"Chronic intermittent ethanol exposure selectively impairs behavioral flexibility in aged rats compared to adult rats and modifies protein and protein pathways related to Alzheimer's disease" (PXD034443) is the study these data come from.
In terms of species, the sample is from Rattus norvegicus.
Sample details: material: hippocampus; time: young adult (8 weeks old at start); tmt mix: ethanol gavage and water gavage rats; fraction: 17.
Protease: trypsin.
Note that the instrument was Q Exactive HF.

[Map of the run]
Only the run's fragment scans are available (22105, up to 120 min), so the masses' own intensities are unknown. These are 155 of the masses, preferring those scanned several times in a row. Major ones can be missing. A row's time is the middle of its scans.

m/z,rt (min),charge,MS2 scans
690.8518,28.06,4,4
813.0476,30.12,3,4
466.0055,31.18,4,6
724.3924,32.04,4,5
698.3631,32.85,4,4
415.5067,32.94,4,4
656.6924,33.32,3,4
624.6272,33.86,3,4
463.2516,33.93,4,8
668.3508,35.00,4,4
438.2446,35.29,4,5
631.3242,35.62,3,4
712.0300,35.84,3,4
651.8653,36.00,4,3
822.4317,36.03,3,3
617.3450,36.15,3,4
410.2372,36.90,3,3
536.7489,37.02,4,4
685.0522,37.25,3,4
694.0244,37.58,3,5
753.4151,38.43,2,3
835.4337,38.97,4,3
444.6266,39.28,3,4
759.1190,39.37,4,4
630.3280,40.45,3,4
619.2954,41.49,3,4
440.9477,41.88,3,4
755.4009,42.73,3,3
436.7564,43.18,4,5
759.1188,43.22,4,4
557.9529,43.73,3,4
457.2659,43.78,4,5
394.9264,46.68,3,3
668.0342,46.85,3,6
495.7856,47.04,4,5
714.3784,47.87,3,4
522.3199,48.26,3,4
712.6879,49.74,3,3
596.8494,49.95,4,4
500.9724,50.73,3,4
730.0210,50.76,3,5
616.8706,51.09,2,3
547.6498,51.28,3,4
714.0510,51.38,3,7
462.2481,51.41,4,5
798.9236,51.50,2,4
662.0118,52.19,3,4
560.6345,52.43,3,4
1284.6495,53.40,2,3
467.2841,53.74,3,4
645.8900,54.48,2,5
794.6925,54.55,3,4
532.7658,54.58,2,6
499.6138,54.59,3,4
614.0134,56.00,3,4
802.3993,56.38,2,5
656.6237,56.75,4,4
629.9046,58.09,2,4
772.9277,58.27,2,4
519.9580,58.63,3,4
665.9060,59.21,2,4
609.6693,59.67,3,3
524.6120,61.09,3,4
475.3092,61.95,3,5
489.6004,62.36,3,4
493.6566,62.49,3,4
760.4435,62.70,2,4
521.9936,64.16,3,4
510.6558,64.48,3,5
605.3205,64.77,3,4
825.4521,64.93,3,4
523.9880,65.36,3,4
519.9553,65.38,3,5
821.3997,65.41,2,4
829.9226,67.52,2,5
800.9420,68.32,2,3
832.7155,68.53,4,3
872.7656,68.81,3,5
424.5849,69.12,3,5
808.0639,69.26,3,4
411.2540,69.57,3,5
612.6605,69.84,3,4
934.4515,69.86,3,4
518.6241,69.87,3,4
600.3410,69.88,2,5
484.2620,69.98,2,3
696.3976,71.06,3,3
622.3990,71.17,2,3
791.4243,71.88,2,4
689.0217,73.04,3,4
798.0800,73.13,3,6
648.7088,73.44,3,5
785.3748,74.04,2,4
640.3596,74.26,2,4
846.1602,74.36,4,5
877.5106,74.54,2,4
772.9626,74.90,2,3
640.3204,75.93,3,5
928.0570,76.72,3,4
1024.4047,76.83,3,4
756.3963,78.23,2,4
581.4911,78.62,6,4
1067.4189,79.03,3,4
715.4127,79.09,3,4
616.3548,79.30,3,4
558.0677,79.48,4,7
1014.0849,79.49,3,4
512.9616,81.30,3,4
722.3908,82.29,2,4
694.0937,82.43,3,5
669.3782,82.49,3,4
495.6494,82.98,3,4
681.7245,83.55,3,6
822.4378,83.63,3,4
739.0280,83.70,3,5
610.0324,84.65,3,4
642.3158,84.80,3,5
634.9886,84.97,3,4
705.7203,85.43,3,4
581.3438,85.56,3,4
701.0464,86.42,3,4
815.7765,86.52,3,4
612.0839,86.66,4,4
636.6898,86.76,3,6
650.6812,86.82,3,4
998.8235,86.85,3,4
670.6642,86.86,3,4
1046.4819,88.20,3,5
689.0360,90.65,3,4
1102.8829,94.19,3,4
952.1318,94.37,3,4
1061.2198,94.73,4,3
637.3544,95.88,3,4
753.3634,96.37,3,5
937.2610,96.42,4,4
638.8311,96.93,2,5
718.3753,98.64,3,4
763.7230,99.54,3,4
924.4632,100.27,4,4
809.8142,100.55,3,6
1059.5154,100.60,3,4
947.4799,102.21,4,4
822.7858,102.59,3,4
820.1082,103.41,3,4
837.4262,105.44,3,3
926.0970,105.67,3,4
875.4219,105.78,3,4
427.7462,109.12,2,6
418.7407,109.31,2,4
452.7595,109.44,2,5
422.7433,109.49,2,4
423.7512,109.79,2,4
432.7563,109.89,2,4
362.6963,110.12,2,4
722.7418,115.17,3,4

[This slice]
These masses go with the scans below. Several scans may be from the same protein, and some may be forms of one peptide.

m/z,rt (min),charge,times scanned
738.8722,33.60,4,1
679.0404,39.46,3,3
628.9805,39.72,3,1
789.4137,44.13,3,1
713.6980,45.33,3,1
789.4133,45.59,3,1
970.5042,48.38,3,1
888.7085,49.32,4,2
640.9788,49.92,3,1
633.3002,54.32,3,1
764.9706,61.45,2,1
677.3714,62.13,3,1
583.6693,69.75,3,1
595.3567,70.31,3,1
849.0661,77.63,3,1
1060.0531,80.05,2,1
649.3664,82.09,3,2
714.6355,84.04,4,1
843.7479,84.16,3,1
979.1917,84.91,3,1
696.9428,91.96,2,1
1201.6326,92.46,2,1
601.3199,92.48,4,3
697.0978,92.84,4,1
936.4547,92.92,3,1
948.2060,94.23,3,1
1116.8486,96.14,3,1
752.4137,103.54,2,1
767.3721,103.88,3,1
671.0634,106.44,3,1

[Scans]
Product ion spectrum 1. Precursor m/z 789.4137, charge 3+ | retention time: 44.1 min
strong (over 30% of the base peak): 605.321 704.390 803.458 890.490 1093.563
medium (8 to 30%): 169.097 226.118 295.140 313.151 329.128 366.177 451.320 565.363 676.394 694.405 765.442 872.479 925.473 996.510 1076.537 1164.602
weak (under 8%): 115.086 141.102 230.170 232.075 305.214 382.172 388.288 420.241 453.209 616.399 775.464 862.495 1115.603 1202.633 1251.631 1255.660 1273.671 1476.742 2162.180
Plausible peptides: {"[TMTpro]-N[Deamidated]GQVVSPQSAPAC[Carbamidomethyl]AENK[TMTpro]": "confident"}
Marked peaks: 1093.563 -> y(7), 890.490 -> b(6), 803.458 -> b(5), 704.390 -> b(4), 605.321 -> b(3), 295.140 -> internal SPQ-H2O, 872.479 -> b(6)-H2O, 565.363 -> y(2), 694.405 -> y(3), 765.442 -> y(4), 925.473 -> y(5), 226.118 -> internal PQ, 451.320 -> y(1), 676.394 -> y(3)-H2O, 313.151 -> internal SPQ, 329.128 -> internal PAC[Carbamidomethyl], 1164.602 -> y(8), 996.510 -> y(6), 169.097 -> internal AP, 1076.537 -> y(7)-NH3, 1273.671 -> b(10), 1115.603 -> b(8), 305.214 -> intact tag, 1202.633 -> b(9), 420.241 -> b(1), 1476.742 -> y(11), 1251.631 -> y(9), 862.495 -> a(6), 1255.660 -> b(10)-H2O, 141.102 -> internal AP-CO, 775.464 -> a(5), 232.075 -> internal AC[Carbamidomethyl]

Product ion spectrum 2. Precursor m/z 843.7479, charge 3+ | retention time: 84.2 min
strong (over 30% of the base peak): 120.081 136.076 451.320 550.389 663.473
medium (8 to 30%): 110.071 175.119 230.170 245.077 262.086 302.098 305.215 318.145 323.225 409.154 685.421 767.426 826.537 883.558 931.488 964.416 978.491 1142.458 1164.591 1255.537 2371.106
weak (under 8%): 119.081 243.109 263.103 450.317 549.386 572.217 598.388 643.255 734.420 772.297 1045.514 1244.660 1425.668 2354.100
Plausible peptides: {"TC[Carbamidomethyl]FYAEQGGQIFDEGYLVK[TMTpro]": "confident"}
Marked peaks: 451.320 -> y(1), 550.389 -> y(2), 136.076 -> immonium Y, 663.473 -> y(3), 120.081 -> immonium F, 262.086 -> b(2), 409.154 -> b(3), 883.558 -> y(5), 1142.458 -> b(10), 1255.537 -> b(11), 305.215 -> intact tag, 302.098 -> internal DEG, 245.077 -> internal DE, 826.537 -> y(4), 243.109 -> internal QGG, 772.297 -> b(6), 572.217 -> b(4), 643.255 -> b(5), 263.103 -> internal FD

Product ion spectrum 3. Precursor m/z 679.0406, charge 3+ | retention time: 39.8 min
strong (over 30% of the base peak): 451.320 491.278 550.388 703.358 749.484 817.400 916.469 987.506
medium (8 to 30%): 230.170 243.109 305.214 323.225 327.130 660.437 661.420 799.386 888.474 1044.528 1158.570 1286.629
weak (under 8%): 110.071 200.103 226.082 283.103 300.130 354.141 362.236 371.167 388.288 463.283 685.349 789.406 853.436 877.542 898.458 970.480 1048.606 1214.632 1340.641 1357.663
Plausible peptides: {"[TMTpro]-GEPN[Deamidated]NVAGNQAQVK[TMTpro]": "probable"}
Marked peaks: 817.400 -> b(5), 451.320 -> y(1), 491.278 -> b(2), 916.469 -> b(6), 550.388 -> y(2), 749.484 -> y(4), 703.358 -> b(4), 987.506 -> b(7), 661.420 -> y(3)-NH3, 1286.629 -> b(10), 888.474 -> a(6), 327.130 -> internal PN[Deamidated]N, 1044.528 -> b(8), 1158.570 -> b(9), 799.386 -> b(5)-H2O, 243.109 -> internal NQ, 660.437 -> y(3)-H2O, 305.214 -> intact tag, 1340.641 -> b(11)-NH3, 371.167 -> internal AGNQ, 1357.663 -> b(11), 463.283 -> a(2), 789.406 -> a(5), 685.349 -> b(4)-H2O, 1048.606 -> y(7), 898.458 -> b(6)-H2O, 362.236 -> b(1), 200.103 -> internal QA, 970.480 -> b(7)-NH3, 300.130 -> internal GNQ, 877.542 -> y(5)

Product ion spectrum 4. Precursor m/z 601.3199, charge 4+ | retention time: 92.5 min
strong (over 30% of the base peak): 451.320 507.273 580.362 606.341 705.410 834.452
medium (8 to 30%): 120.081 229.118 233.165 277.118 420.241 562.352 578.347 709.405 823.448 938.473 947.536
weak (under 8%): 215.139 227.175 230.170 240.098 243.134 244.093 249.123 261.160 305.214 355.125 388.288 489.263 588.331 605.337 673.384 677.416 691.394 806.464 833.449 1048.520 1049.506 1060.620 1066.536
Plausible peptides: {"[TMTpro]-DSVVEILFEQDNEEK[TMTpro]": "confident"}
Marked peaks: 834.452 -> b(5), 606.341 -> b(3), 451.320 -> y(1), 705.410 -> b(4), 580.362 -> y(2), 507.273 -> b(2), 120.081 -> immonium F, 947.536 -> b(6), 578.347 -> a(3), 562.352 -> y(2)-H2O, 709.405 -> y(3), 420.241 -> b(1), 938.473 -> y(5), 277.118 -> internal FE, 233.165 -> internal LF-CO, 229.118 -> internal VE, 823.448 -> y(4), 305.214 -> intact tag, 691.394 -> y(3)-H2O, 249.123 -> internal FE-CO, 261.160 -> internal LF, 215.139 -> internal EI-CO, 1060.620 -> b(7), 588.331 -> b(3)-H2O, 244.093 -> internal QD, 677.416 -> a(4), 243.134 -> internal EI, 1066.536 -> y(6), 489.263 -> b(2)-H2O, 1048.520 -> y(6)-H2O, 1049.506 -> y(6)-NH3, 227.175 -> internal IL

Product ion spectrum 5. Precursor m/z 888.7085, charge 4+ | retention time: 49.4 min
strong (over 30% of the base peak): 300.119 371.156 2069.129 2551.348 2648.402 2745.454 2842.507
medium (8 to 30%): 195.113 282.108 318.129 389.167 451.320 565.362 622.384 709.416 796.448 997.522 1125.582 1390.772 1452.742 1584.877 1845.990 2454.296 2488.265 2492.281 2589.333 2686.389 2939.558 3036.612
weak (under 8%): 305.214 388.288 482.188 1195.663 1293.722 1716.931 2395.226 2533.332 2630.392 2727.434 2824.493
Plausible peptides: {"[Acetyl]-SSTAEPPPPPPPESAPSK[TMTpro]PSAAGAGGSSSGNK[TMTpro]": "probable"}
Marked peaks: 371.156 -> b(4)-H2O, 300.119 -> b(3)-H2O, 389.167 -> b(4), 622.384 -> y(3), 709.416 -> y(4), 451.320 -> y(1), 796.448 -> y(5), 997.522 -> y(8), 318.129 -> b(3), 1125.582 -> y(10), 565.362 -> y(2), 305.214 -> intact tag

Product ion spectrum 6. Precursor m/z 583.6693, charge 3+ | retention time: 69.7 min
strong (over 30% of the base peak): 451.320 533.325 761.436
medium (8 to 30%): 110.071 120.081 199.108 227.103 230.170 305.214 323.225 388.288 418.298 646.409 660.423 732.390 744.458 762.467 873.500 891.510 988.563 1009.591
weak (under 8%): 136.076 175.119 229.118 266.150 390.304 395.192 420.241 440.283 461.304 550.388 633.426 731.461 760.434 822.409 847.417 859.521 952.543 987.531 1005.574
Plausible peptides: {"[TMTpro]-IDIDPEET[Dehydrated]VK[TMTpro]": "probable"}
Marked peaks: 761.436 -> b(4), 533.325 -> b(2), 451.320 -> y(1), 305.214 -> intact tag, 646.409 -> b(3), 418.298 -> b(1), 988.563 -> y(6), 762.467 -> y(4), 227.103 -> internal PE, 891.510 -> y(5), 199.108 -> internal PE-CO, 744.458 -> y(4)-H2O, 873.500 -> y(5)-H2O, 550.388 -> y(2), 390.304 -> a(1), 633.426 -> y(3), 229.118 -> internal DI, 987.531 -> b(6)

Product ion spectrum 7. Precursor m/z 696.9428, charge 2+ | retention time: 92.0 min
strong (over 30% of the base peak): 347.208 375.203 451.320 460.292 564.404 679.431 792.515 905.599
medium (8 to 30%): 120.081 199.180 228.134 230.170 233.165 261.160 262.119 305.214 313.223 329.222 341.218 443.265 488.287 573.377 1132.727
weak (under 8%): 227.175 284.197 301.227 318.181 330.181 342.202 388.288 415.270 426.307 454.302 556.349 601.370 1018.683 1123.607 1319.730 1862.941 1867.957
Plausible peptides: {"IFGGLILDIK[TMTpro]": "possible", "LFGGLILDIK[TMTpro]": "possible"}
The sequence fits with Ile and with Leu.
Marked peaks (top candidate): 792.515 -> y(4), 679.431 -> y(3), 451.320 -> y(1), 564.404 -> y(2), 375.203 -> b(4), 460.292 -> a(5), 905.599 -> y(5), 347.208 -> a(4), 120.081 -> immonium F, 488.287 -> b(5), 262.119 -> internal FGG, 233.165 -> a(2), 341.218 -> internal GGLI, 228.134 -> internal GGL, 261.160 -> b(2), 1132.727 -> y(8), 573.377 -> a(6), 199.180 -> internal LI-CO, 305.214 -> intact tag, 227.175 -> internal LI, 601.370 -> b(6), 342.202 -> internal ILD, 318.181 -> b(3), 1018.683 -> y(6), 284.197 -> internal GLI

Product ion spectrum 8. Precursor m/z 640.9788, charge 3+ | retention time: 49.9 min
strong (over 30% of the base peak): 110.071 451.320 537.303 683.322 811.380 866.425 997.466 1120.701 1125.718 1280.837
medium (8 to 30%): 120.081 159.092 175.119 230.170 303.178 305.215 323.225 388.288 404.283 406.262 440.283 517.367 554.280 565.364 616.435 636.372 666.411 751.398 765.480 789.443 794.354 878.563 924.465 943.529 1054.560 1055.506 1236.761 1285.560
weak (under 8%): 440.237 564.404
Plausible peptides: {"[TMTpro]-TMVDDMLQENHQR": "confident"}
Marked peaks: 866.425 -> b(5), 110.071 -> immonium H, 811.380 -> y(6), 537.303 -> b(2), 683.322 -> y(5), 997.466 -> b(6), 924.465 -> y(7), 794.354 -> y(6)-NH3, 305.215 -> intact tag, 554.280 -> y(4), 175.119 -> y(1), 636.372 -> b(3), 751.398 -> b(4), 406.262 -> b(1), 303.178 -> y(2), 1285.560 -> y(10), 1055.506 -> y(8), 440.237 -> y(3)

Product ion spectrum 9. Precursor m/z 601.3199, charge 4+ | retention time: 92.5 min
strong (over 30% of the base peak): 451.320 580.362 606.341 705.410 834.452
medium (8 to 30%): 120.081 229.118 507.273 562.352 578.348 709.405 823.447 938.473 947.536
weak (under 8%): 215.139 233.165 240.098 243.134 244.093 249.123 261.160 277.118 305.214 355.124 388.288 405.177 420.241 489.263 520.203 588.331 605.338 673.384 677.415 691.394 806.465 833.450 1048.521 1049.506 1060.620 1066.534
The same precursor as scan 4 and at about the same time. Recurring here: that scan's b(6), b(7), y(1), y(2), y(3), y(4), y(5) and y(6).
Plausible peptides: {"[TMTpro]-DSVVEILFEQDNEEK[TMTpro]": "confident"}
Marked peaks: 834.452 -> b(5), 606.341 -> b(3), 451.320 -> y(1), 705.410 -> b(4), 580.362 -> y(2), 947.536 -> b(6), 507.273 -> b(2), 120.081 -> immonium F, 578.348 -> a(3), 562.352 -> y(2)-H2O, 709.405 -> y(3), 938.473 -> y(5), 229.118 -> internal VE, 823.447 -> y(4), 1060.620 -> b(7), 277.118 -> internal FE, 233.165 -> internal LF-CO, 420.241 -> b(1), 691.394 -> y(3)-H2O, 305.214 -> intact tag, 261.160 -> internal LF, 249.123 -> internal FE-CO, 244.093 -> internal QD, 677.415 -> a(4), 588.331 -> b(3)-H2O, 1048.521 -> y(6)-H2O, 1066.534 -> y(6), 215.139 -> internal EI-CO, 489.263 -> b(2)-H2O, 243.134 -> internal EI, 1049.506 -> y(6)-NH3, 520.203 -> internal FEQD, 405.177 -> internal FEQ

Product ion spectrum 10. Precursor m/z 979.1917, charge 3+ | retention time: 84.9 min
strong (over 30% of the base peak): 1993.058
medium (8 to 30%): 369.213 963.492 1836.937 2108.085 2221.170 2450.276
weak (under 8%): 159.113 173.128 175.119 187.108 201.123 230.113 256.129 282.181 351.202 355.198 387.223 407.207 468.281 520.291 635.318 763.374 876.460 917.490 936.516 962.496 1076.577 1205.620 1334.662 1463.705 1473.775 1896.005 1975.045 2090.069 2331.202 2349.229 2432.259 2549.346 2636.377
Plausible peptides: {"LSVSVTQLDPK[TMTpro]EEELSLQDITMR": "confident"}
Marked peaks: 1993.058 -> y(14), 2108.085 -> y(15), 2450.276 -> y(18), 2221.170 -> y(16), 963.492 -> y(8), 369.213 -> b(4)-H2O, 520.291 -> y(4), 2331.202 -> y(17)-H2O, 1975.045 -> y(14)-H2O, 1205.620 -> y(10), 201.123 -> b(2), 1076.577 -> y(9), 282.181 -> b(3)-H2O, 2349.229 -> y(17), 2636.377 -> y(20), 1334.662 -> y(11), 1463.705 -> y(12), 230.113 -> internal TQ, 187.108 -> internal SV, 175.119 -> y(1), 159.113 -> internal SV-CO, 763.374 -> y(6), 1896.005 -> y(13), 387.223 -> b(4), 2549.346 -> y(19), 876.460 -> y(7), 2090.069 -> y(15)-H2O, 635.318 -> y(5), 407.207 -> y(3), 2432.259 -> y(18)-H2O, 917.490 -> internal PK[TMTpro]EEE, 173.128 -> a(2), 468.281 -> b(5)-H2O

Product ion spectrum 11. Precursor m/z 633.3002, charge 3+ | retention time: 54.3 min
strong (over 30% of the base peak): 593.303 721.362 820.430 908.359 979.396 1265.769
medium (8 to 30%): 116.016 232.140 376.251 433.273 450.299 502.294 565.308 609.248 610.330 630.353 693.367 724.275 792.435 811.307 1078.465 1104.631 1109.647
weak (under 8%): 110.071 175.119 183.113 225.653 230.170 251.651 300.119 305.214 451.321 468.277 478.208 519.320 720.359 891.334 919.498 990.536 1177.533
Plausible peptides: {"[TMTpro]-AGC[Carbamidomethyl]QVVAPSDMMDGR": "confident"}
Marked peaks: 721.362 -> b(4), 908.359 -> y(8), 820.430 -> b(5), 593.303 -> b(3), 979.396 -> y(9), 1078.465 -> y(10), 232.140 -> y(2), 609.248 -> y(5), 811.307 -> y(7), 433.273 -> b(2), 792.435 -> a(5), 724.275 -> y(6), 376.251 -> b(1), 693.367 -> a(4), 565.308 -> a(3), 919.498 -> b(6), 300.119 -> internal PSD, 305.214 -> intact tag, 891.334 -> y(8)-NH3, 175.119 -> y(1), 478.208 -> y(4), 1177.533 -> y(11), 990.536 -> b(7)

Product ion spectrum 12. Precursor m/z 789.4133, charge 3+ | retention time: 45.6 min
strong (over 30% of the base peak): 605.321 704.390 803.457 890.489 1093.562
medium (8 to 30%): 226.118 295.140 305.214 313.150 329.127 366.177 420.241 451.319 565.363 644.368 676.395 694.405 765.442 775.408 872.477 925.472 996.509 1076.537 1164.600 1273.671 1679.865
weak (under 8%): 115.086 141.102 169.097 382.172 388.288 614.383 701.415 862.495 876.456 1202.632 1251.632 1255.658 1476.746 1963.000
The same precursor as scan 1. Recurring here: scan 1's y(3), y(4), y(5), y(6), y(7), y(8), y(9) and y(11).
Plausible peptides: {"[TMTpro]-N[Deamidated]GQVVSPQSAPAC[Carbamidomethyl]AENK[TMTpro]": "confident"}
Marked peaks: 1093.562 -> y(7), 890.489 -> b(6), 803.457 -> b(5), 704.390 -> b(4), 605.321 -> b(3), 872.477 -> b(6)-H2O, 451.319 -> y(1), 565.363 -> y(2), 420.241 -> b(1), 765.442 -> y(4), 694.405 -> y(3), 295.140 -> internal SPQ-H2O, 925.472 -> y(5), 226.118 -> internal PQ, 676.395 -> y(3)-H2O, 313.150 -> internal SPQ, 1164.600 -> y(8), 329.127 -> internal PAC[Carbamidomethyl], 996.509 -> y(6), 1076.537 -> y(7)-NH3, 305.214 -> intact tag, 1273.671 -> b(10), 169.097 -> internal AP, 1476.746 -> y(11), 1255.658 -> b(10)-H2O, 1202.632 -> b(9), 1251.632 -> y(9), 862.495 -> a(6), 141.102 -> internal AP-CO

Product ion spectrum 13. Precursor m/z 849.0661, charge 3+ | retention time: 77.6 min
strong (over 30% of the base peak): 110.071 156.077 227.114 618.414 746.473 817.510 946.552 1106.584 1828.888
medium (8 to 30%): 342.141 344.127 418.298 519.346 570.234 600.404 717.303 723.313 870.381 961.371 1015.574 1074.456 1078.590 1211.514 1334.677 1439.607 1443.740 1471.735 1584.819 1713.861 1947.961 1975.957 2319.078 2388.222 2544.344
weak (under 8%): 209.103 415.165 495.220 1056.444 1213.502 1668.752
Plausible peptides: {"[TMTpro]-LTVQAEC[Carbamidomethyl]PMHLEDFPMDAH": "confident"}
Marked peaks: 156.077 -> y(1), 110.071 -> immonium H, 1828.888 -> b(13), 946.552 -> b(6), 746.473 -> b(4), 1106.584 -> b(7), 817.510 -> b(5), 618.414 -> b(3), 227.114 -> y(2), 1471.735 -> b(10), 570.234 -> y(5), 1975.957 -> b(14), 1334.677 -> b(9), 1443.740 -> a(10), 519.346 -> b(2), 717.303 -> y(6), 344.127 -> internal PMD, 2319.078 -> b(17), 418.298 -> b(1), 1947.961 -> a(14), 1584.819 -> b(11), 1713.861 -> b(12), 1211.514 -> y(10), 1074.456 -> y(9), 1439.607 -> y(12), 342.141 -> y(3), 961.371 -> y(8), 600.404 -> b(3)-H2O, 1078.590 -> a(7), 723.313 -> internal PMHLED, 415.165 -> internal PMDA, 209.103 -> y(2)-H2O, 495.220 -> internal HLED, 1056.444 -> y(9)-H2O

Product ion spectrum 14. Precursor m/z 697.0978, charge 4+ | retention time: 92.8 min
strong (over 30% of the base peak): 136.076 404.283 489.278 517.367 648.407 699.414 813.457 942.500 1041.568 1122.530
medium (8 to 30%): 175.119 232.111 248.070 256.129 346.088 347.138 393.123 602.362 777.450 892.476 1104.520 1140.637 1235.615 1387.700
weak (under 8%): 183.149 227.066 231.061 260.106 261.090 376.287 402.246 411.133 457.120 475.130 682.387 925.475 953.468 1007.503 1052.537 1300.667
Plausible peptides: {"[TMTpro]-VLMEDDDLYSC[Carbamidomethyl]VVENPISQVR": "confident"}
Marked peaks: 699.414 -> y(6), 1122.530 -> b(7), 517.367 -> b(2), 648.407 -> b(3), 942.500 -> y(8), 1041.568 -> y(9), 813.457 -> y(7), 404.283 -> b(1), 136.076 -> immonium Y, 489.278 -> y(4), 777.450 -> b(4), 1235.615 -> b(8), 1140.637 -> y(10), 602.362 -> y(5), 248.070 -> internal SC[Carbamidomethyl], 1387.700 -> y(12), 892.476 -> b(5), 346.088 -> internal DDD, 347.138 -> internal SC[Carbamidomethyl]V, 175.119 -> y(1), 232.111 -> internal C[Carbamidomethyl]V-CO, 1104.520 -> b(7)-H2O, 393.123 -> internal YSC[Carbamidomethyl]-H2O, 1007.503 -> b(6), 376.287 -> a(1), 1300.667 -> y(11), 231.061 -> internal DD, 260.106 -> internal C[Carbamidomethyl]V, 925.475 -> y(8)-NH3, 261.090 -> internal ME, 402.246 -> y(3), 475.130 -> internal EDDD, 411.133 -> internal YSC[Carbamidomethyl], 682.387 -> y(6)-NH3

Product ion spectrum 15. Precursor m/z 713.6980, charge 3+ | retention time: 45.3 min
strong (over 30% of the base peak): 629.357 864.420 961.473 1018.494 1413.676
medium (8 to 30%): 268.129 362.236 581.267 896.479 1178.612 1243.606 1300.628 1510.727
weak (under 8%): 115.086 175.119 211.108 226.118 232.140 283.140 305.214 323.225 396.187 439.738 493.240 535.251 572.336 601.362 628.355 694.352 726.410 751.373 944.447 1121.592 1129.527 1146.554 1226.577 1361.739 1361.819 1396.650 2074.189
Plausible peptides: {"[TMTpro]-GPP[Oxidation]GPP[Oxidation]GPQGPP[Oxidation]GIGYEGR": "likely"}
Marked peaks: 629.357 -> b(4), 961.473 -> y(9), 1018.494 -> y(10), 1413.676 -> y(14), 864.420 -> y(8), 896.479 -> b(7), 362.236 -> b(1), 1243.606 -> y(12), 1510.727 -> y(15), 1300.628 -> y(13), 581.267 -> y(5), 1178.612 -> b(10), 268.129 -> internal PP[Oxidation]G, 751.373 -> y(7), 1129.527 -> y(11)-NH3, 232.140 -> y(2), 1396.650 -> y(14)-NH3, 226.118 -> internal PQ, 601.362 -> a(4), 1146.554 -> y(11), 726.410 -> b(5), 572.336 -> b(3), 1121.592 -> b(9), 175.119 -> y(1), 493.240 -> internal PP[Oxidation]GPQ, 944.447 -> y(9)-NH3, 535.251 -> internal PP[Oxidation]GPP[Oxidation]G, 1226.577 -> y(12)-NH3, 283.140 -> internal GPQ, 694.352 -> y(6), 396.187 -> internal P[Oxidation]GPQ, 211.108 -> internal PP[Oxidation], 305.214 -> intact tag

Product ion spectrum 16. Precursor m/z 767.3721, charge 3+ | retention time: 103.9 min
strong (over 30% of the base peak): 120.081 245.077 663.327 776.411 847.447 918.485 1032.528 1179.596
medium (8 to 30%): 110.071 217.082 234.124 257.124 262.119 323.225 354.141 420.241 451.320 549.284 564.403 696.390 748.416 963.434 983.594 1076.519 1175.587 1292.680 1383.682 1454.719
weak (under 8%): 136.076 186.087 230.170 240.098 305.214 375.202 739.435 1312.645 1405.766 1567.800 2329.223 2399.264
Plausible peptides: {"[TMTpro]-N[Deamidated]ENLAANFLLQQNFDED": "confident"}
Marked peaks: 663.327 -> b(3), 847.447 -> b(5), 1179.596 -> b(8), 776.411 -> b(4), 120.081 -> immonium F, 1032.528 -> b(7), 918.485 -> b(6), 245.077 -> y(2)-H2O, 420.241 -> b(1), 549.284 -> b(2), 1292.680 -> b(9), 257.124 -> internal QQ, 262.119 -> internal NF, 748.416 -> a(4), 234.124 -> internal NF-CO, 305.214 -> intact tag, 375.202 -> internal NFL, 1405.766 -> b(10), 186.087 -> internal AN

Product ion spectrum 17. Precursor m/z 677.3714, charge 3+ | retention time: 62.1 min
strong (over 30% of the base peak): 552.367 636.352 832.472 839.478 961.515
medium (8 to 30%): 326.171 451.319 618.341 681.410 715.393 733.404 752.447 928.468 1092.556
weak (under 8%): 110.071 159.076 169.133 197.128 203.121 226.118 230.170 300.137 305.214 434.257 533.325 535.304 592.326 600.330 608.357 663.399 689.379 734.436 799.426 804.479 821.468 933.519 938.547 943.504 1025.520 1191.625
Plausible peptides: {"[TMTpro]-ETTPVEMVSAETK[TMTpro]": "confident"}
Marked peaks: 961.515 -> b(6), 636.352 -> b(3), 832.472 -> b(5), 552.367 -> y(2), 839.478 -> y(5), 451.319 -> y(1), 1092.556 -> b(7), 618.341 -> b(3)-H2O, 681.410 -> y(3), 326.171 -> internal PVE, 715.393 -> b(4)-H2O, 752.447 -> y(4), 733.404 -> b(4), 821.468 -> y(5)-H2O, 663.399 -> y(3)-H2O, 933.519 -> a(6), 169.133 -> internal PV-CO, 804.479 -> a(5), 434.257 -> b(1), 535.304 -> b(2), 197.128 -> internal PV, 305.214 -> intact tag, 943.504 -> b(6)-H2O, 938.547 -> y(6), 159.076 -> internal SA, 1191.625 -> b(8), 608.357 -> a(3), 734.436 -> y(4)-H2O

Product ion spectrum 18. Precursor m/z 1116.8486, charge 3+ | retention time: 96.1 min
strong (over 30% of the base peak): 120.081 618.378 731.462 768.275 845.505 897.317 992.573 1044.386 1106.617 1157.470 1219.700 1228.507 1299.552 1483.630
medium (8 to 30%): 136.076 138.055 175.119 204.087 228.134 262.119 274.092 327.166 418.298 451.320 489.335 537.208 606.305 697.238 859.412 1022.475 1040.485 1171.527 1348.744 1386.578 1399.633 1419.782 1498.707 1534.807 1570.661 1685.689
Plausible peptides: {"[TMTpro]-IAEINFNIEADEDSPSAALFEAC[Carbamidomethyl]C[Carbamidomethyl]SDR": "confident"}
Marked peaks: 845.505 -> b(5), 1483.630 -> y(13), 1106.617 -> b(7), 1044.386 -> y(8), 731.462 -> b(4), 618.378 -> b(3), 1219.700 -> b(8), 992.573 -> b(6), 1157.470 -> y(9), 768.275 -> y(6), 1228.507 -> y(10), 897.317 -> y(7), 120.081 -> immonium F, 1299.552 -> y(11), 1570.661 -> y(14), 1348.744 -> b(9), 697.238 -> y(5), 418.298 -> b(1), 175.119 -> y(1), 1685.689 -> y(15), 489.335 -> b(2), 1386.578 -> y(12), 262.119 -> internal NF, 1419.782 -> b(10), 228.134 -> internal IN, 327.166 -> internal PSAA, 1534.807 -> b(11), 537.208 -> y(4)

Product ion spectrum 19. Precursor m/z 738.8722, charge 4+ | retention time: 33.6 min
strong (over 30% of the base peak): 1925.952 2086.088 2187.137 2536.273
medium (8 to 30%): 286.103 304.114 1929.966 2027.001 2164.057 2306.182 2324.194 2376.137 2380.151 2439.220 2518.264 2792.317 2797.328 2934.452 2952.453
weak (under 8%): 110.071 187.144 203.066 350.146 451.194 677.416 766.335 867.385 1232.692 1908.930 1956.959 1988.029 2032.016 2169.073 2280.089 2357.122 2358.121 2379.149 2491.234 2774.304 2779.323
Plausible peptides: {"[TMTpro]-SDTLPDHTPYC[Carbamidomethyl]ESSQPRPEK[TMTpro]": "possible"}
Marked peaks: 2952.453 -> precursor, 110.071 -> immonium H, 677.416 -> y(3), 1232.692 -> y(8)

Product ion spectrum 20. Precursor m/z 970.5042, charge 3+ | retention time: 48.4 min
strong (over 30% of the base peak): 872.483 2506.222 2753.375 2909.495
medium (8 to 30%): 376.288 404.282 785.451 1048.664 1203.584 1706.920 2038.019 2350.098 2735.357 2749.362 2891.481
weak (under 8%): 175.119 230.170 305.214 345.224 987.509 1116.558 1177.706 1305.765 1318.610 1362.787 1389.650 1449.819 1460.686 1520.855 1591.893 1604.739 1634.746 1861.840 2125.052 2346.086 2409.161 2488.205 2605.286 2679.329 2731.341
Plausible peptides: {"[TMTpro]-VPK[TMTpro]DEQGSAADSEDSPTIEAVR": "confident"}
Marked peaks: 2909.495 -> precursor, 2506.222 -> y(21), 872.483 -> y(8), 404.282 -> b(1), 1203.584 -> y(11), 1706.920 -> b(11), 1048.664 -> b(4), 2038.019 -> b(14), 376.288 -> a(1), 785.451 -> y(7), 1318.610 -> y(12), 1389.650 -> y(13), 175.119 -> y(1), 2488.205 -> y(21)-H2O, 1520.855 -> b(9), 987.509 -> y(9), 1604.739 -> y(16), 1449.819 -> b(8), 1861.840 -> y(18), 1305.765 -> b(6), 2125.052 -> b(15), 1591.893 -> b(10), 305.214 -> intact tag, 1177.706 -> b(5), 1460.686 -> y(14), 345.224 -> y(3), 1116.558 -> y(10), 1362.787 -> b(7), 2409.161 -> y(20)

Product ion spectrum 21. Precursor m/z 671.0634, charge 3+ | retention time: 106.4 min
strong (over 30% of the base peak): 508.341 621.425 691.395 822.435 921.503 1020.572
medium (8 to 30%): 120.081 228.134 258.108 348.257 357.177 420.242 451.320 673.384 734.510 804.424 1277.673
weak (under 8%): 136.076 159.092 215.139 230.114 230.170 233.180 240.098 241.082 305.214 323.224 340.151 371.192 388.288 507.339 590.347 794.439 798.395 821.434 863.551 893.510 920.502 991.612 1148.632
Plausible peptides: {"[TMTpro]-N[Deamidated]GLTMVVQELLGK[TMTpro]": "confident"}
Marked peaks: 921.503 -> b(6), 508.341 -> y(2), 822.435 -> b(5), 1020.572 -> b(7), 621.425 -> y(3), 691.395 -> b(4), 804.424 -> b(5)-H2O, 451.320 -> y(1), 673.384 -> b(4)-H2O, 258.108 -> internal QE, 1277.673 -> b(9), 734.510 -> y(4), 228.134 -> internal VQ, 420.242 -> b(1), 357.177 -> internal VQE, 863.551 -> y(5), 590.347 -> b(3), 893.510 -> a(6), 305.214 -> intact tag, 371.192 -> internal QEL, 794.439 -> a(5), 240.098 -> internal QE-H2O, 230.114 -> internal QE-CO, 1148.632 -> b(8), 991.612 -> y(6), 215.139 -> internal LT

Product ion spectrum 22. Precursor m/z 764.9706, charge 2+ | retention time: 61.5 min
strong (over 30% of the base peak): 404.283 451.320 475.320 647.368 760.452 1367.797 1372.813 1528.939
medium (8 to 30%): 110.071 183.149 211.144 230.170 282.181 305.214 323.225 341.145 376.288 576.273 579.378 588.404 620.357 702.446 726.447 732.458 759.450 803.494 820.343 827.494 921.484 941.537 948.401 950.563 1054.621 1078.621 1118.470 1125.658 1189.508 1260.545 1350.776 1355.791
Plausible peptides: {"[TMTpro]-VAINTFQK[TMTpro]": "confident"}
Marked peaks: 1528.939 -> precursor, 404.283 -> b(1), 475.320 -> b(2), 451.320 -> y(1), 941.537 -> y(5), 305.214 -> intact tag, 1125.658 -> y(7), 588.404 -> b(3), 376.288 -> a(1), 702.446 -> b(4), 726.447 -> y(3), 579.378 -> y(2), 827.494 -> y(4), 803.494 -> b(5), 1078.621 -> b(7), 1054.621 -> y(6), 950.563 -> b(6)

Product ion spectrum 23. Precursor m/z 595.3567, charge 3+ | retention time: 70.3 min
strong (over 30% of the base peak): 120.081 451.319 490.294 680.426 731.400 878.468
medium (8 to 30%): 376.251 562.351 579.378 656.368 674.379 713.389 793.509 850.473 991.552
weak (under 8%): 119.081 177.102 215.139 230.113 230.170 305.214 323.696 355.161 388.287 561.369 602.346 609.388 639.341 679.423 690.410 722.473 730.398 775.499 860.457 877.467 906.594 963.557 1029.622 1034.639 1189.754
Plausible peptides: {"[TMTpro]-ANPSGFLLTQK[TMTpro]": "confident"}
Marked peaks: 731.400 -> b(5), 120.081 -> immonium F, 878.468 -> b(6), 451.319 -> y(1), 680.426 -> y(3), 490.294 -> b(2), 713.389 -> b(5)-H2O, 579.378 -> y(2), 656.368 -> b(4)-H2O, 850.473 -> a(6), 793.509 -> y(4), 991.552 -> b(7), 562.351 -> y(2)-NH3, 674.379 -> b(4), 376.251 -> b(1), 561.369 -> y(2)-H2O, 305.214 -> intact tag, 775.499 -> y(4)-H2O, 963.557 -> a(7), 230.113 -> internal TQ, 215.139 -> internal LT, 860.457 -> b(6)-H2O, 906.594 -> y(5)

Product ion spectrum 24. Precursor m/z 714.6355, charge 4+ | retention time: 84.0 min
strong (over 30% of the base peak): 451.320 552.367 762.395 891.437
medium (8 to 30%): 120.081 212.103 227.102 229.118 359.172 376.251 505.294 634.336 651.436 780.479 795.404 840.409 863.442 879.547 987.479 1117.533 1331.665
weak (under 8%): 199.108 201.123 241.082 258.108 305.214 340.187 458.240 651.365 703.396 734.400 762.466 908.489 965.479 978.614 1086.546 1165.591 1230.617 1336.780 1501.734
Plausible peptides: {"[TMTpro]-AEEQEPELTSTPNFVVEVTK[TMTpro]": "confident"}
Marked peaks: 891.437 -> b(5), 552.367 -> y(2), 451.320 -> y(1), 762.395 -> b(4), 634.336 -> b(3), 780.479 -> y(4), 651.436 -> y(3), 120.081 -> immonium F, 879.547 -> y(5), 227.102 -> internal EP, 505.294 -> b(2), 1117.533 -> b(7), 359.172 -> internal PNF, 212.103 -> internal PN, 863.442 -> a(5), 376.251 -> b(1), 229.118 -> internal VE, 1331.665 -> b(9), 458.240 -> internal PNFV, 199.108 -> internal TP, 340.187 -> internal PEL, 201.123 -> internal VT, 258.108 -> internal EQ, 1336.780 -> y(9), 978.614 -> y(6), 1230.617 -> b(8), 1501.734 -> b(11)-H2O, 762.466 -> y(4)-H2O, 305.214 -> intact tag, 734.400 -> a(4)

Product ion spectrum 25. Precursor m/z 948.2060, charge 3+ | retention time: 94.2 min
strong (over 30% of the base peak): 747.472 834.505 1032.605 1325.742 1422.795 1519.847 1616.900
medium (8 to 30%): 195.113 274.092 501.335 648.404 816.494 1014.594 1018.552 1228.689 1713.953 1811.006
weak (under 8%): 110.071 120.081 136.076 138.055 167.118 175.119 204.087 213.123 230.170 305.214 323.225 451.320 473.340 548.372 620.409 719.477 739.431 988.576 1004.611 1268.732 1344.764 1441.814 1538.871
Plausible peptides: {"[TMTpro]-PVFVSPTPPPPPPPLPSALSTSSLR": "confident"}
Marked peaks: 1519.847 -> y(15), 1422.795 -> y(14), 1325.742 -> y(13), 1616.900 -> y(16), 747.472 -> b(4), 834.505 -> b(5), 1032.605 -> b(7), 1713.953 -> y(17), 648.404 -> b(3), 1018.552 -> y(10), 1228.689 -> y(12), 501.335 -> b(2), 816.494 -> b(5)-H2O, 1811.006 -> y(18), 1014.594 -> b(7)-H2O, 195.113 -> internal PP, 1004.611 -> a(7), 167.118 -> internal PP-CO, 120.081 -> immonium F, 305.214 -> intact tag, 620.409 -> a(3), 473.340 -> a(2), 719.477 -> a(4), 175.119 -> y(1)

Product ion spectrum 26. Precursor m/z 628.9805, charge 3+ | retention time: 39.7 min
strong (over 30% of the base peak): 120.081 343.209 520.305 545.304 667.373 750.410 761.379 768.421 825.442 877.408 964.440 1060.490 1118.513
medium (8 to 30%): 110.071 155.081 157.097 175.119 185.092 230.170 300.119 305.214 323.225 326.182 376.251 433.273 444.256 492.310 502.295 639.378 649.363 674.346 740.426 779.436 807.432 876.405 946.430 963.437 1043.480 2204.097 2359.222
Plausible peptides: {"[TMTpro]-AGSFTGPSDSETTPAR": "confident"}
Marked peaks: 520.305 -> b(3), 761.379 -> y(7), 120.081 -> immonium F, 667.373 -> b(4), 825.442 -> b(6), 1060.490 -> y(10), 545.304 -> y(5), 768.421 -> b(5), 750.410 -> b(5)-H2O, 343.209 -> y(3), 639.378 -> a(4), 674.346 -> y(6), 963.437 -> y(9), 876.405 -> y(8), 175.119 -> y(1), 433.273 -> b(2), 502.295 -> b(3)-H2O, 326.182 -> y(3)-NH3, 444.256 -> y(4), 376.251 -> b(1), 807.432 -> b(6)-H2O, 300.119 -> internal PSD, 649.363 -> b(4)-H2O, 155.081 -> internal GP, 157.097 -> internal PS-CO, 185.092 -> internal PS, 305.214 -> intact tag, 740.426 -> a(5), 492.310 -> a(3)

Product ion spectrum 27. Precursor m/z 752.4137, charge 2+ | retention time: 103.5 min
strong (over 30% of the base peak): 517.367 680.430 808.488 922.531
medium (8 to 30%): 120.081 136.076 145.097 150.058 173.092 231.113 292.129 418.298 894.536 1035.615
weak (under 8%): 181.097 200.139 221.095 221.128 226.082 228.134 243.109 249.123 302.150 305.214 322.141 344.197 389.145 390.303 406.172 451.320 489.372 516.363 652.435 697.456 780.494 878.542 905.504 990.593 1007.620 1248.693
Plausible peptides: {"[TMTpro]-LVYQNIFTAM": "confident"}
Marked peaks: 922.531 -> b(5), 517.367 -> b(2), 680.430 -> b(3), 808.488 -> b(4), 136.076 -> immonium Y, 1035.615 -> b(6), 418.298 -> b(1), 120.081 -> immonium F, 150.058 -> y(1), 292.129 -> internal YQ, 173.092 -> internal TA, 894.536 -> a(5), 145.097 -> internal TA-CO, 231.113 -> internal FT-H2O, 243.109 -> internal QN, 221.095 -> y(2), 200.139 -> internal NI-CO, 406.172 -> internal YQN, 249.123 -> internal FT, 1007.620 -> a(6), 390.303 -> a(1), 221.128 -> internal FT-CO, 780.494 -> a(4), 905.504 -> b(5)-NH3, 305.214 -> intact tag, 652.435 -> a(3), 322.141 -> y(3), 228.134 -> internal NI, 489.372 -> a(2)

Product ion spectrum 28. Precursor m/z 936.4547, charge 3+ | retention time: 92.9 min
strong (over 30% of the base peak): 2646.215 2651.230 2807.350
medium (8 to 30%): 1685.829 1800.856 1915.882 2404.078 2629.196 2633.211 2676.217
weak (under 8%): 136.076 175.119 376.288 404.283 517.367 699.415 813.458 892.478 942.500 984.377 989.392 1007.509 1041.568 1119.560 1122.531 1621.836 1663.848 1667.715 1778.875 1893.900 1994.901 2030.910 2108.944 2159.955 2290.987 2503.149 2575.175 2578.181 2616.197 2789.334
Relative to scan 14, the neutral mass is about 21.98 Da heavier. The peaks in common include that scan's b(2), b(5), b(6), y(1), y(6), y(7), y(8) and y(9).
Plausible peptides: {"[TMTpro]-VLMEDDDLYSC[Carbamidomethyl]VVENPISQVR + a sodium ion in place of a proton (+21.982 Da) (site open)": "probable"}
Marked peaks: 2807.350 -> precursor, 2404.078 -> y(20), 1800.856 -> y(15), 1915.882 -> y(16), 175.119 -> y(1), 813.458 -> y(7), 404.283 -> b(1), 1663.848 -> y(14), 2290.987 -> y(19), 2108.944 -> b(15), 699.415 -> y(6), 1994.901 -> b(14), 2030.910 -> y(17), 892.478 -> b(5), 517.367 -> b(2), 1041.568 -> y(9), 942.500 -> y(8), 136.076 -> immonium Y, 1667.715 -> b(11), 2159.955 -> y(18), 2616.197 -> b(20)-NH3, 1007.509 -> b(6), 376.288 -> a(1)

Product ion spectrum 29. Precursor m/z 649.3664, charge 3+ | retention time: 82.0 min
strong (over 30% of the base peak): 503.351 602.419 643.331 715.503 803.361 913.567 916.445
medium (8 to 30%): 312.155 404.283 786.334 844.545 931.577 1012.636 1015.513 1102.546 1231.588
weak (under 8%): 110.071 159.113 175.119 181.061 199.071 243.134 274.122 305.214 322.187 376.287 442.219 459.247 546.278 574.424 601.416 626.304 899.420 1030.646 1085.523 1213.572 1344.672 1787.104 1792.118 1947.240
Plausible peptides: {"[TMTpro]-VVVIESVLC[Carbamidomethyl]PSHFR": "confident"}
Marked peaks: 602.419 -> b(3), 643.331 -> y(5), 803.361 -> y(6), 916.445 -> y(7), 715.503 -> b(4), 503.351 -> b(2), 913.567 -> b(6)-H2O, 1102.546 -> y(9), 844.545 -> b(5), 931.577 -> b(6), 404.283 -> b(1), 1231.588 -> y(10), 1012.636 -> b(7)-H2O, 1015.513 -> y(8), 786.334 -> y(6)-NH3, 626.304 -> y(5)-NH3, 175.119 -> y(1), 546.278 -> y(4), 243.134 -> internal IE, 1213.572 -> y(10)-H2O, 459.247 -> y(3), 322.187 -> y(2), 1344.672 -> y(11), 899.420 -> y(7)-NH3, 110.071 -> immonium H, 574.424 -> a(3), 442.219 -> y(3)-NH3, 376.287 -> a(1), 274.122 -> internal LC[Carbamidomethyl], 305.214 -> intact tag, 1085.523 -> y(9)-NH3, 1030.646 -> b(7)

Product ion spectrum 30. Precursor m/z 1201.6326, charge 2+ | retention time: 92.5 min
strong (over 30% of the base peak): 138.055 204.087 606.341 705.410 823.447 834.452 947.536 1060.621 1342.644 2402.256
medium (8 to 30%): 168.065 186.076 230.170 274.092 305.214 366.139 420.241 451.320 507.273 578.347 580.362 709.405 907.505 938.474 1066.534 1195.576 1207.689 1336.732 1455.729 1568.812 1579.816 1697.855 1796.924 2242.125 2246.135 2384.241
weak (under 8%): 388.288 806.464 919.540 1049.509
The same neutral mass as scan 4, at another charge and at about the same time. The peaks in common include that scan's b(6), b(7), y(1), y(2), y(3), y(4), y(5) and y(6).
Plausible peptides: {"[TMTpro]-DSVVEILFEQDNEEK[TMTpro]": "confident"}
Marked peaks: 2402.256 -> precursor, 834.452 -> b(5), 947.536 -> b(6), 1060.621 -> b(7), 606.341 -> b(3), 705.410 -> b(4), 1342.644 -> y(8), 823.447 -> y(4), 1455.729 -> y(9), 451.320 -> y(1), 420.241 -> b(1), 1195.576 -> y(7), 1066.534 -> y(6), 507.273 -> b(2), 580.362 -> y(2), 938.474 -> y(5), 1207.689 -> b(8), 578.347 -> a(3), 1336.732 -> b(9), 1697.855 -> y(11), 305.214 -> intact tag, 1568.812 -> y(10), 709.405 -> y(3), 1579.816 -> b(11), 1796.924 -> y(12), 1049.509 -> y(6)-NH3, 919.540 -> a(6)

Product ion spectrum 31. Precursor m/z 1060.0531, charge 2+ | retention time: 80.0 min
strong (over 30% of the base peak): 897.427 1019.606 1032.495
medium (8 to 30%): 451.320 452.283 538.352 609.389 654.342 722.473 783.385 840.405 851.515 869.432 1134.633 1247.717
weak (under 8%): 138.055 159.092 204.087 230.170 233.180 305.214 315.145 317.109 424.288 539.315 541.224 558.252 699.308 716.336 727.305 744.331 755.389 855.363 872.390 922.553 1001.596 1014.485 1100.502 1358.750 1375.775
Plausible peptides: {"LGASNDWQLDPAELASK[TMTpro]": "confident"}
Marked peaks: 1019.606 -> y(7), 1134.633 -> y(8), 538.352 -> y(2), 609.389 -> y(3), 722.473 -> y(4), 1247.717 -> y(9), 451.320 -> y(1), 851.515 -> y(5), 305.214 -> intact tag, 558.252 -> b(6), 872.390 -> b(8), 1358.750 -> y(10)-NH3, 1375.775 -> y(10), 744.331 -> b(7), 541.224 -> b(6)-NH3, 922.553 -> y(6), 317.109 -> internal SND, 159.092 -> immonium W, 1001.596 -> y(7)-H2O, 855.363 -> b(8)-NH3, 727.305 -> b(7)-NH3, 716.336 -> a(7), 315.145 -> internal WQ, 1100.502 -> b(10)

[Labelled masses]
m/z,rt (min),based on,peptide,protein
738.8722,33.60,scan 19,[TMTpro]-SDTLPDHTPYC[Carbamidomethyl]ESSQPRPEK[TMTpro] (uncertain),"Cep170b, if the peptide is right"
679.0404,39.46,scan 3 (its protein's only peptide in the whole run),[TMTpro]-GEPN[Deamidated]NVAGNQAQVK[TMTpro],Fkbp4 (rests on one peptide)
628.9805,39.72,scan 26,[TMTpro]-AGSFTGPSDSETTPAR,Cep170b
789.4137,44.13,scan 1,[TMTpro]-N[Deamidated]GQVVSPQSAPAC[Carbamidomethyl]AENK[TMTpro],Slc4a10
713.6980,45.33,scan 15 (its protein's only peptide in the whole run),[TMTpro]-GPP[Oxidation]GPP[Oxidation]GPQGPP[Oxidation]GIGYEGR (uncertain),"Col18a1, if the peptide is right (rests on one peptide)"
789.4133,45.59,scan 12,[TMTpro]-N[Deamidated]GQVVSPQSAPAC[Carbamidomethyl]AENK[TMTpro],Slc4a10
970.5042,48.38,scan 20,[TMTpro]-VPK[TMTpro]DEQGSAADSEDSPTIEAVR,Alad
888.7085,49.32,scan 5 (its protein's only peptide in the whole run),[Acetyl]-SSTAEPPPPPPPESAPSK[TMTpro]PSAAGAGGSSSGNK[TMTpro],Smarca5 (rests on one peptide)
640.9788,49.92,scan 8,[TMTpro]-TMVDDMLQENHQR,Atp6v1h
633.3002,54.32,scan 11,[TMTpro]-AGC[Carbamidomethyl]QVVAPSDMMDGR,Alad
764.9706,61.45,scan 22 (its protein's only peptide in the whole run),[TMTpro]-VAINTFQK[TMTpro],Cog8 (rests on one peptide)
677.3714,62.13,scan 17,[TMTpro]-ETTPVEMVSAETK[TMTpro],Cep170b
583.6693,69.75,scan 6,[TMTpro]-IDIDPEET[Dehydrated]VK[TMTpro],Rad23b
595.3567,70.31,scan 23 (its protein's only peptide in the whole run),[TMTpro]-ANPSGFLLTQK[TMTpro],Inpp5k (rests on one peptide)
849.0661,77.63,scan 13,[TMTpro]-LTVQAEC[Carbamidomethyl]PMHLEDFPMDAH,Gabra2
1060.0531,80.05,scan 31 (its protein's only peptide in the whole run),LGASNDWQLDPAELASK[TMTpro],Kyat1 (rests on one peptide)
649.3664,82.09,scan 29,[TMTpro]-VVVIESVLC[Carbamidomethyl]PSHFR,Actr10
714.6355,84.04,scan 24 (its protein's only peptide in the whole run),[TMTpro]-AEEQEPELTSTPNFVVEVTK[TMTpro],C1qbp (rests on one peptide)
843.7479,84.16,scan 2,TC[Carbamidomethyl]FYAEQGGQIFDEGYLVK[TMTpro],Aars1
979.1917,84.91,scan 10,LSVSVTQLDPK[TMTpro]EEELSLQDITMR,Wasf1
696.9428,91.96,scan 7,IFGGLILDIK[TMTpro] (I or L uncertain),Slc4a10 (or a close relative)
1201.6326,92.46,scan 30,[TMTpro]-DSVVEILFEQDNEEK[TMTpro],Actr10
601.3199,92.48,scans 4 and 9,[TMTpro]-DSVVEILFEQDNEEK[TMTpro],Actr10
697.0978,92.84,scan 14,[TMTpro]-VLMEDDDLYSC[Carbamidomethyl]VVENPISQVR,Hepacam
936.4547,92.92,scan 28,[TMTpro]-VLMEDDDLYSC[Carbamidomethyl]VVENPISQVR + a sodium ion in place of a proton (+21.982 Da) (site open),Hepacam
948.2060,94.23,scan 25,[TMTpro]-PVFVSPTPPPPPPPLPSALSTSSLR,Wasf1
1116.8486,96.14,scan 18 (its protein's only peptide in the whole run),[TMTpro]-IAEINFNIEADEDSPSAALFEAC[Carbamidomethyl]C[Carbamidomethyl]SDR,Ppp6r2 (rests on one peptide)
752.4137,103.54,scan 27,[TMTpro]-LVYQNIFTAM,Gnaq (or a close relative)
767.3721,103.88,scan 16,[TMTpro]-N[Deamidated]ENLAANFLLQQNFDED,Rad23b
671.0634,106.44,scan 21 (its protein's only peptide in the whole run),[TMTpro]-N[Deamidated]GLTMVVQELLGK[TMTpro],Ankrd28 (rests on one peptide)

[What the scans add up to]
- Scans 1, 7 and 12: 2 peptides of Sodium-driven chloride bicarbonate exchanger (Slc4a10, Q80ZA5). These scans cover residues 255-271 and 481-490 of its 1117 residues. 1 of the peptides could also come from a close relative.
- Scans 4, 9, 29 and 30: 2 peptides of Actin related protein 10 (Actr10, A0A8I6A8R4). These scans cover residues 89-102 and 326-340 of its 479 residues.
- Scans 6 and 16: 2 peptides of UV excision repair protein RAD23 homolog B (Rad23b, Q4KMA2). These scans cover residues 15-24 and 399-415 of its 415 residues.
- Scans 10 and 25: 2 peptides of Actin-binding protein WASF1 (Wasf1, Q5BJU7). These scans cover residues 76-98 and 317-341 of its 559 residues.
- Scans 11 and 20: 2 peptides of Delta-aminolevulinic acid dehydratase (Alad, P06214). These scans cover residues 85-106 and 160-174 of its 330 residues.
- Scans 17 and 26: 2 peptides of Centrosomal protein 170B (Cep170b, D4A1G8). These scans cover residues 301-313 and 1164-1179 of its 1575 residues. Scan 19 may belong here too.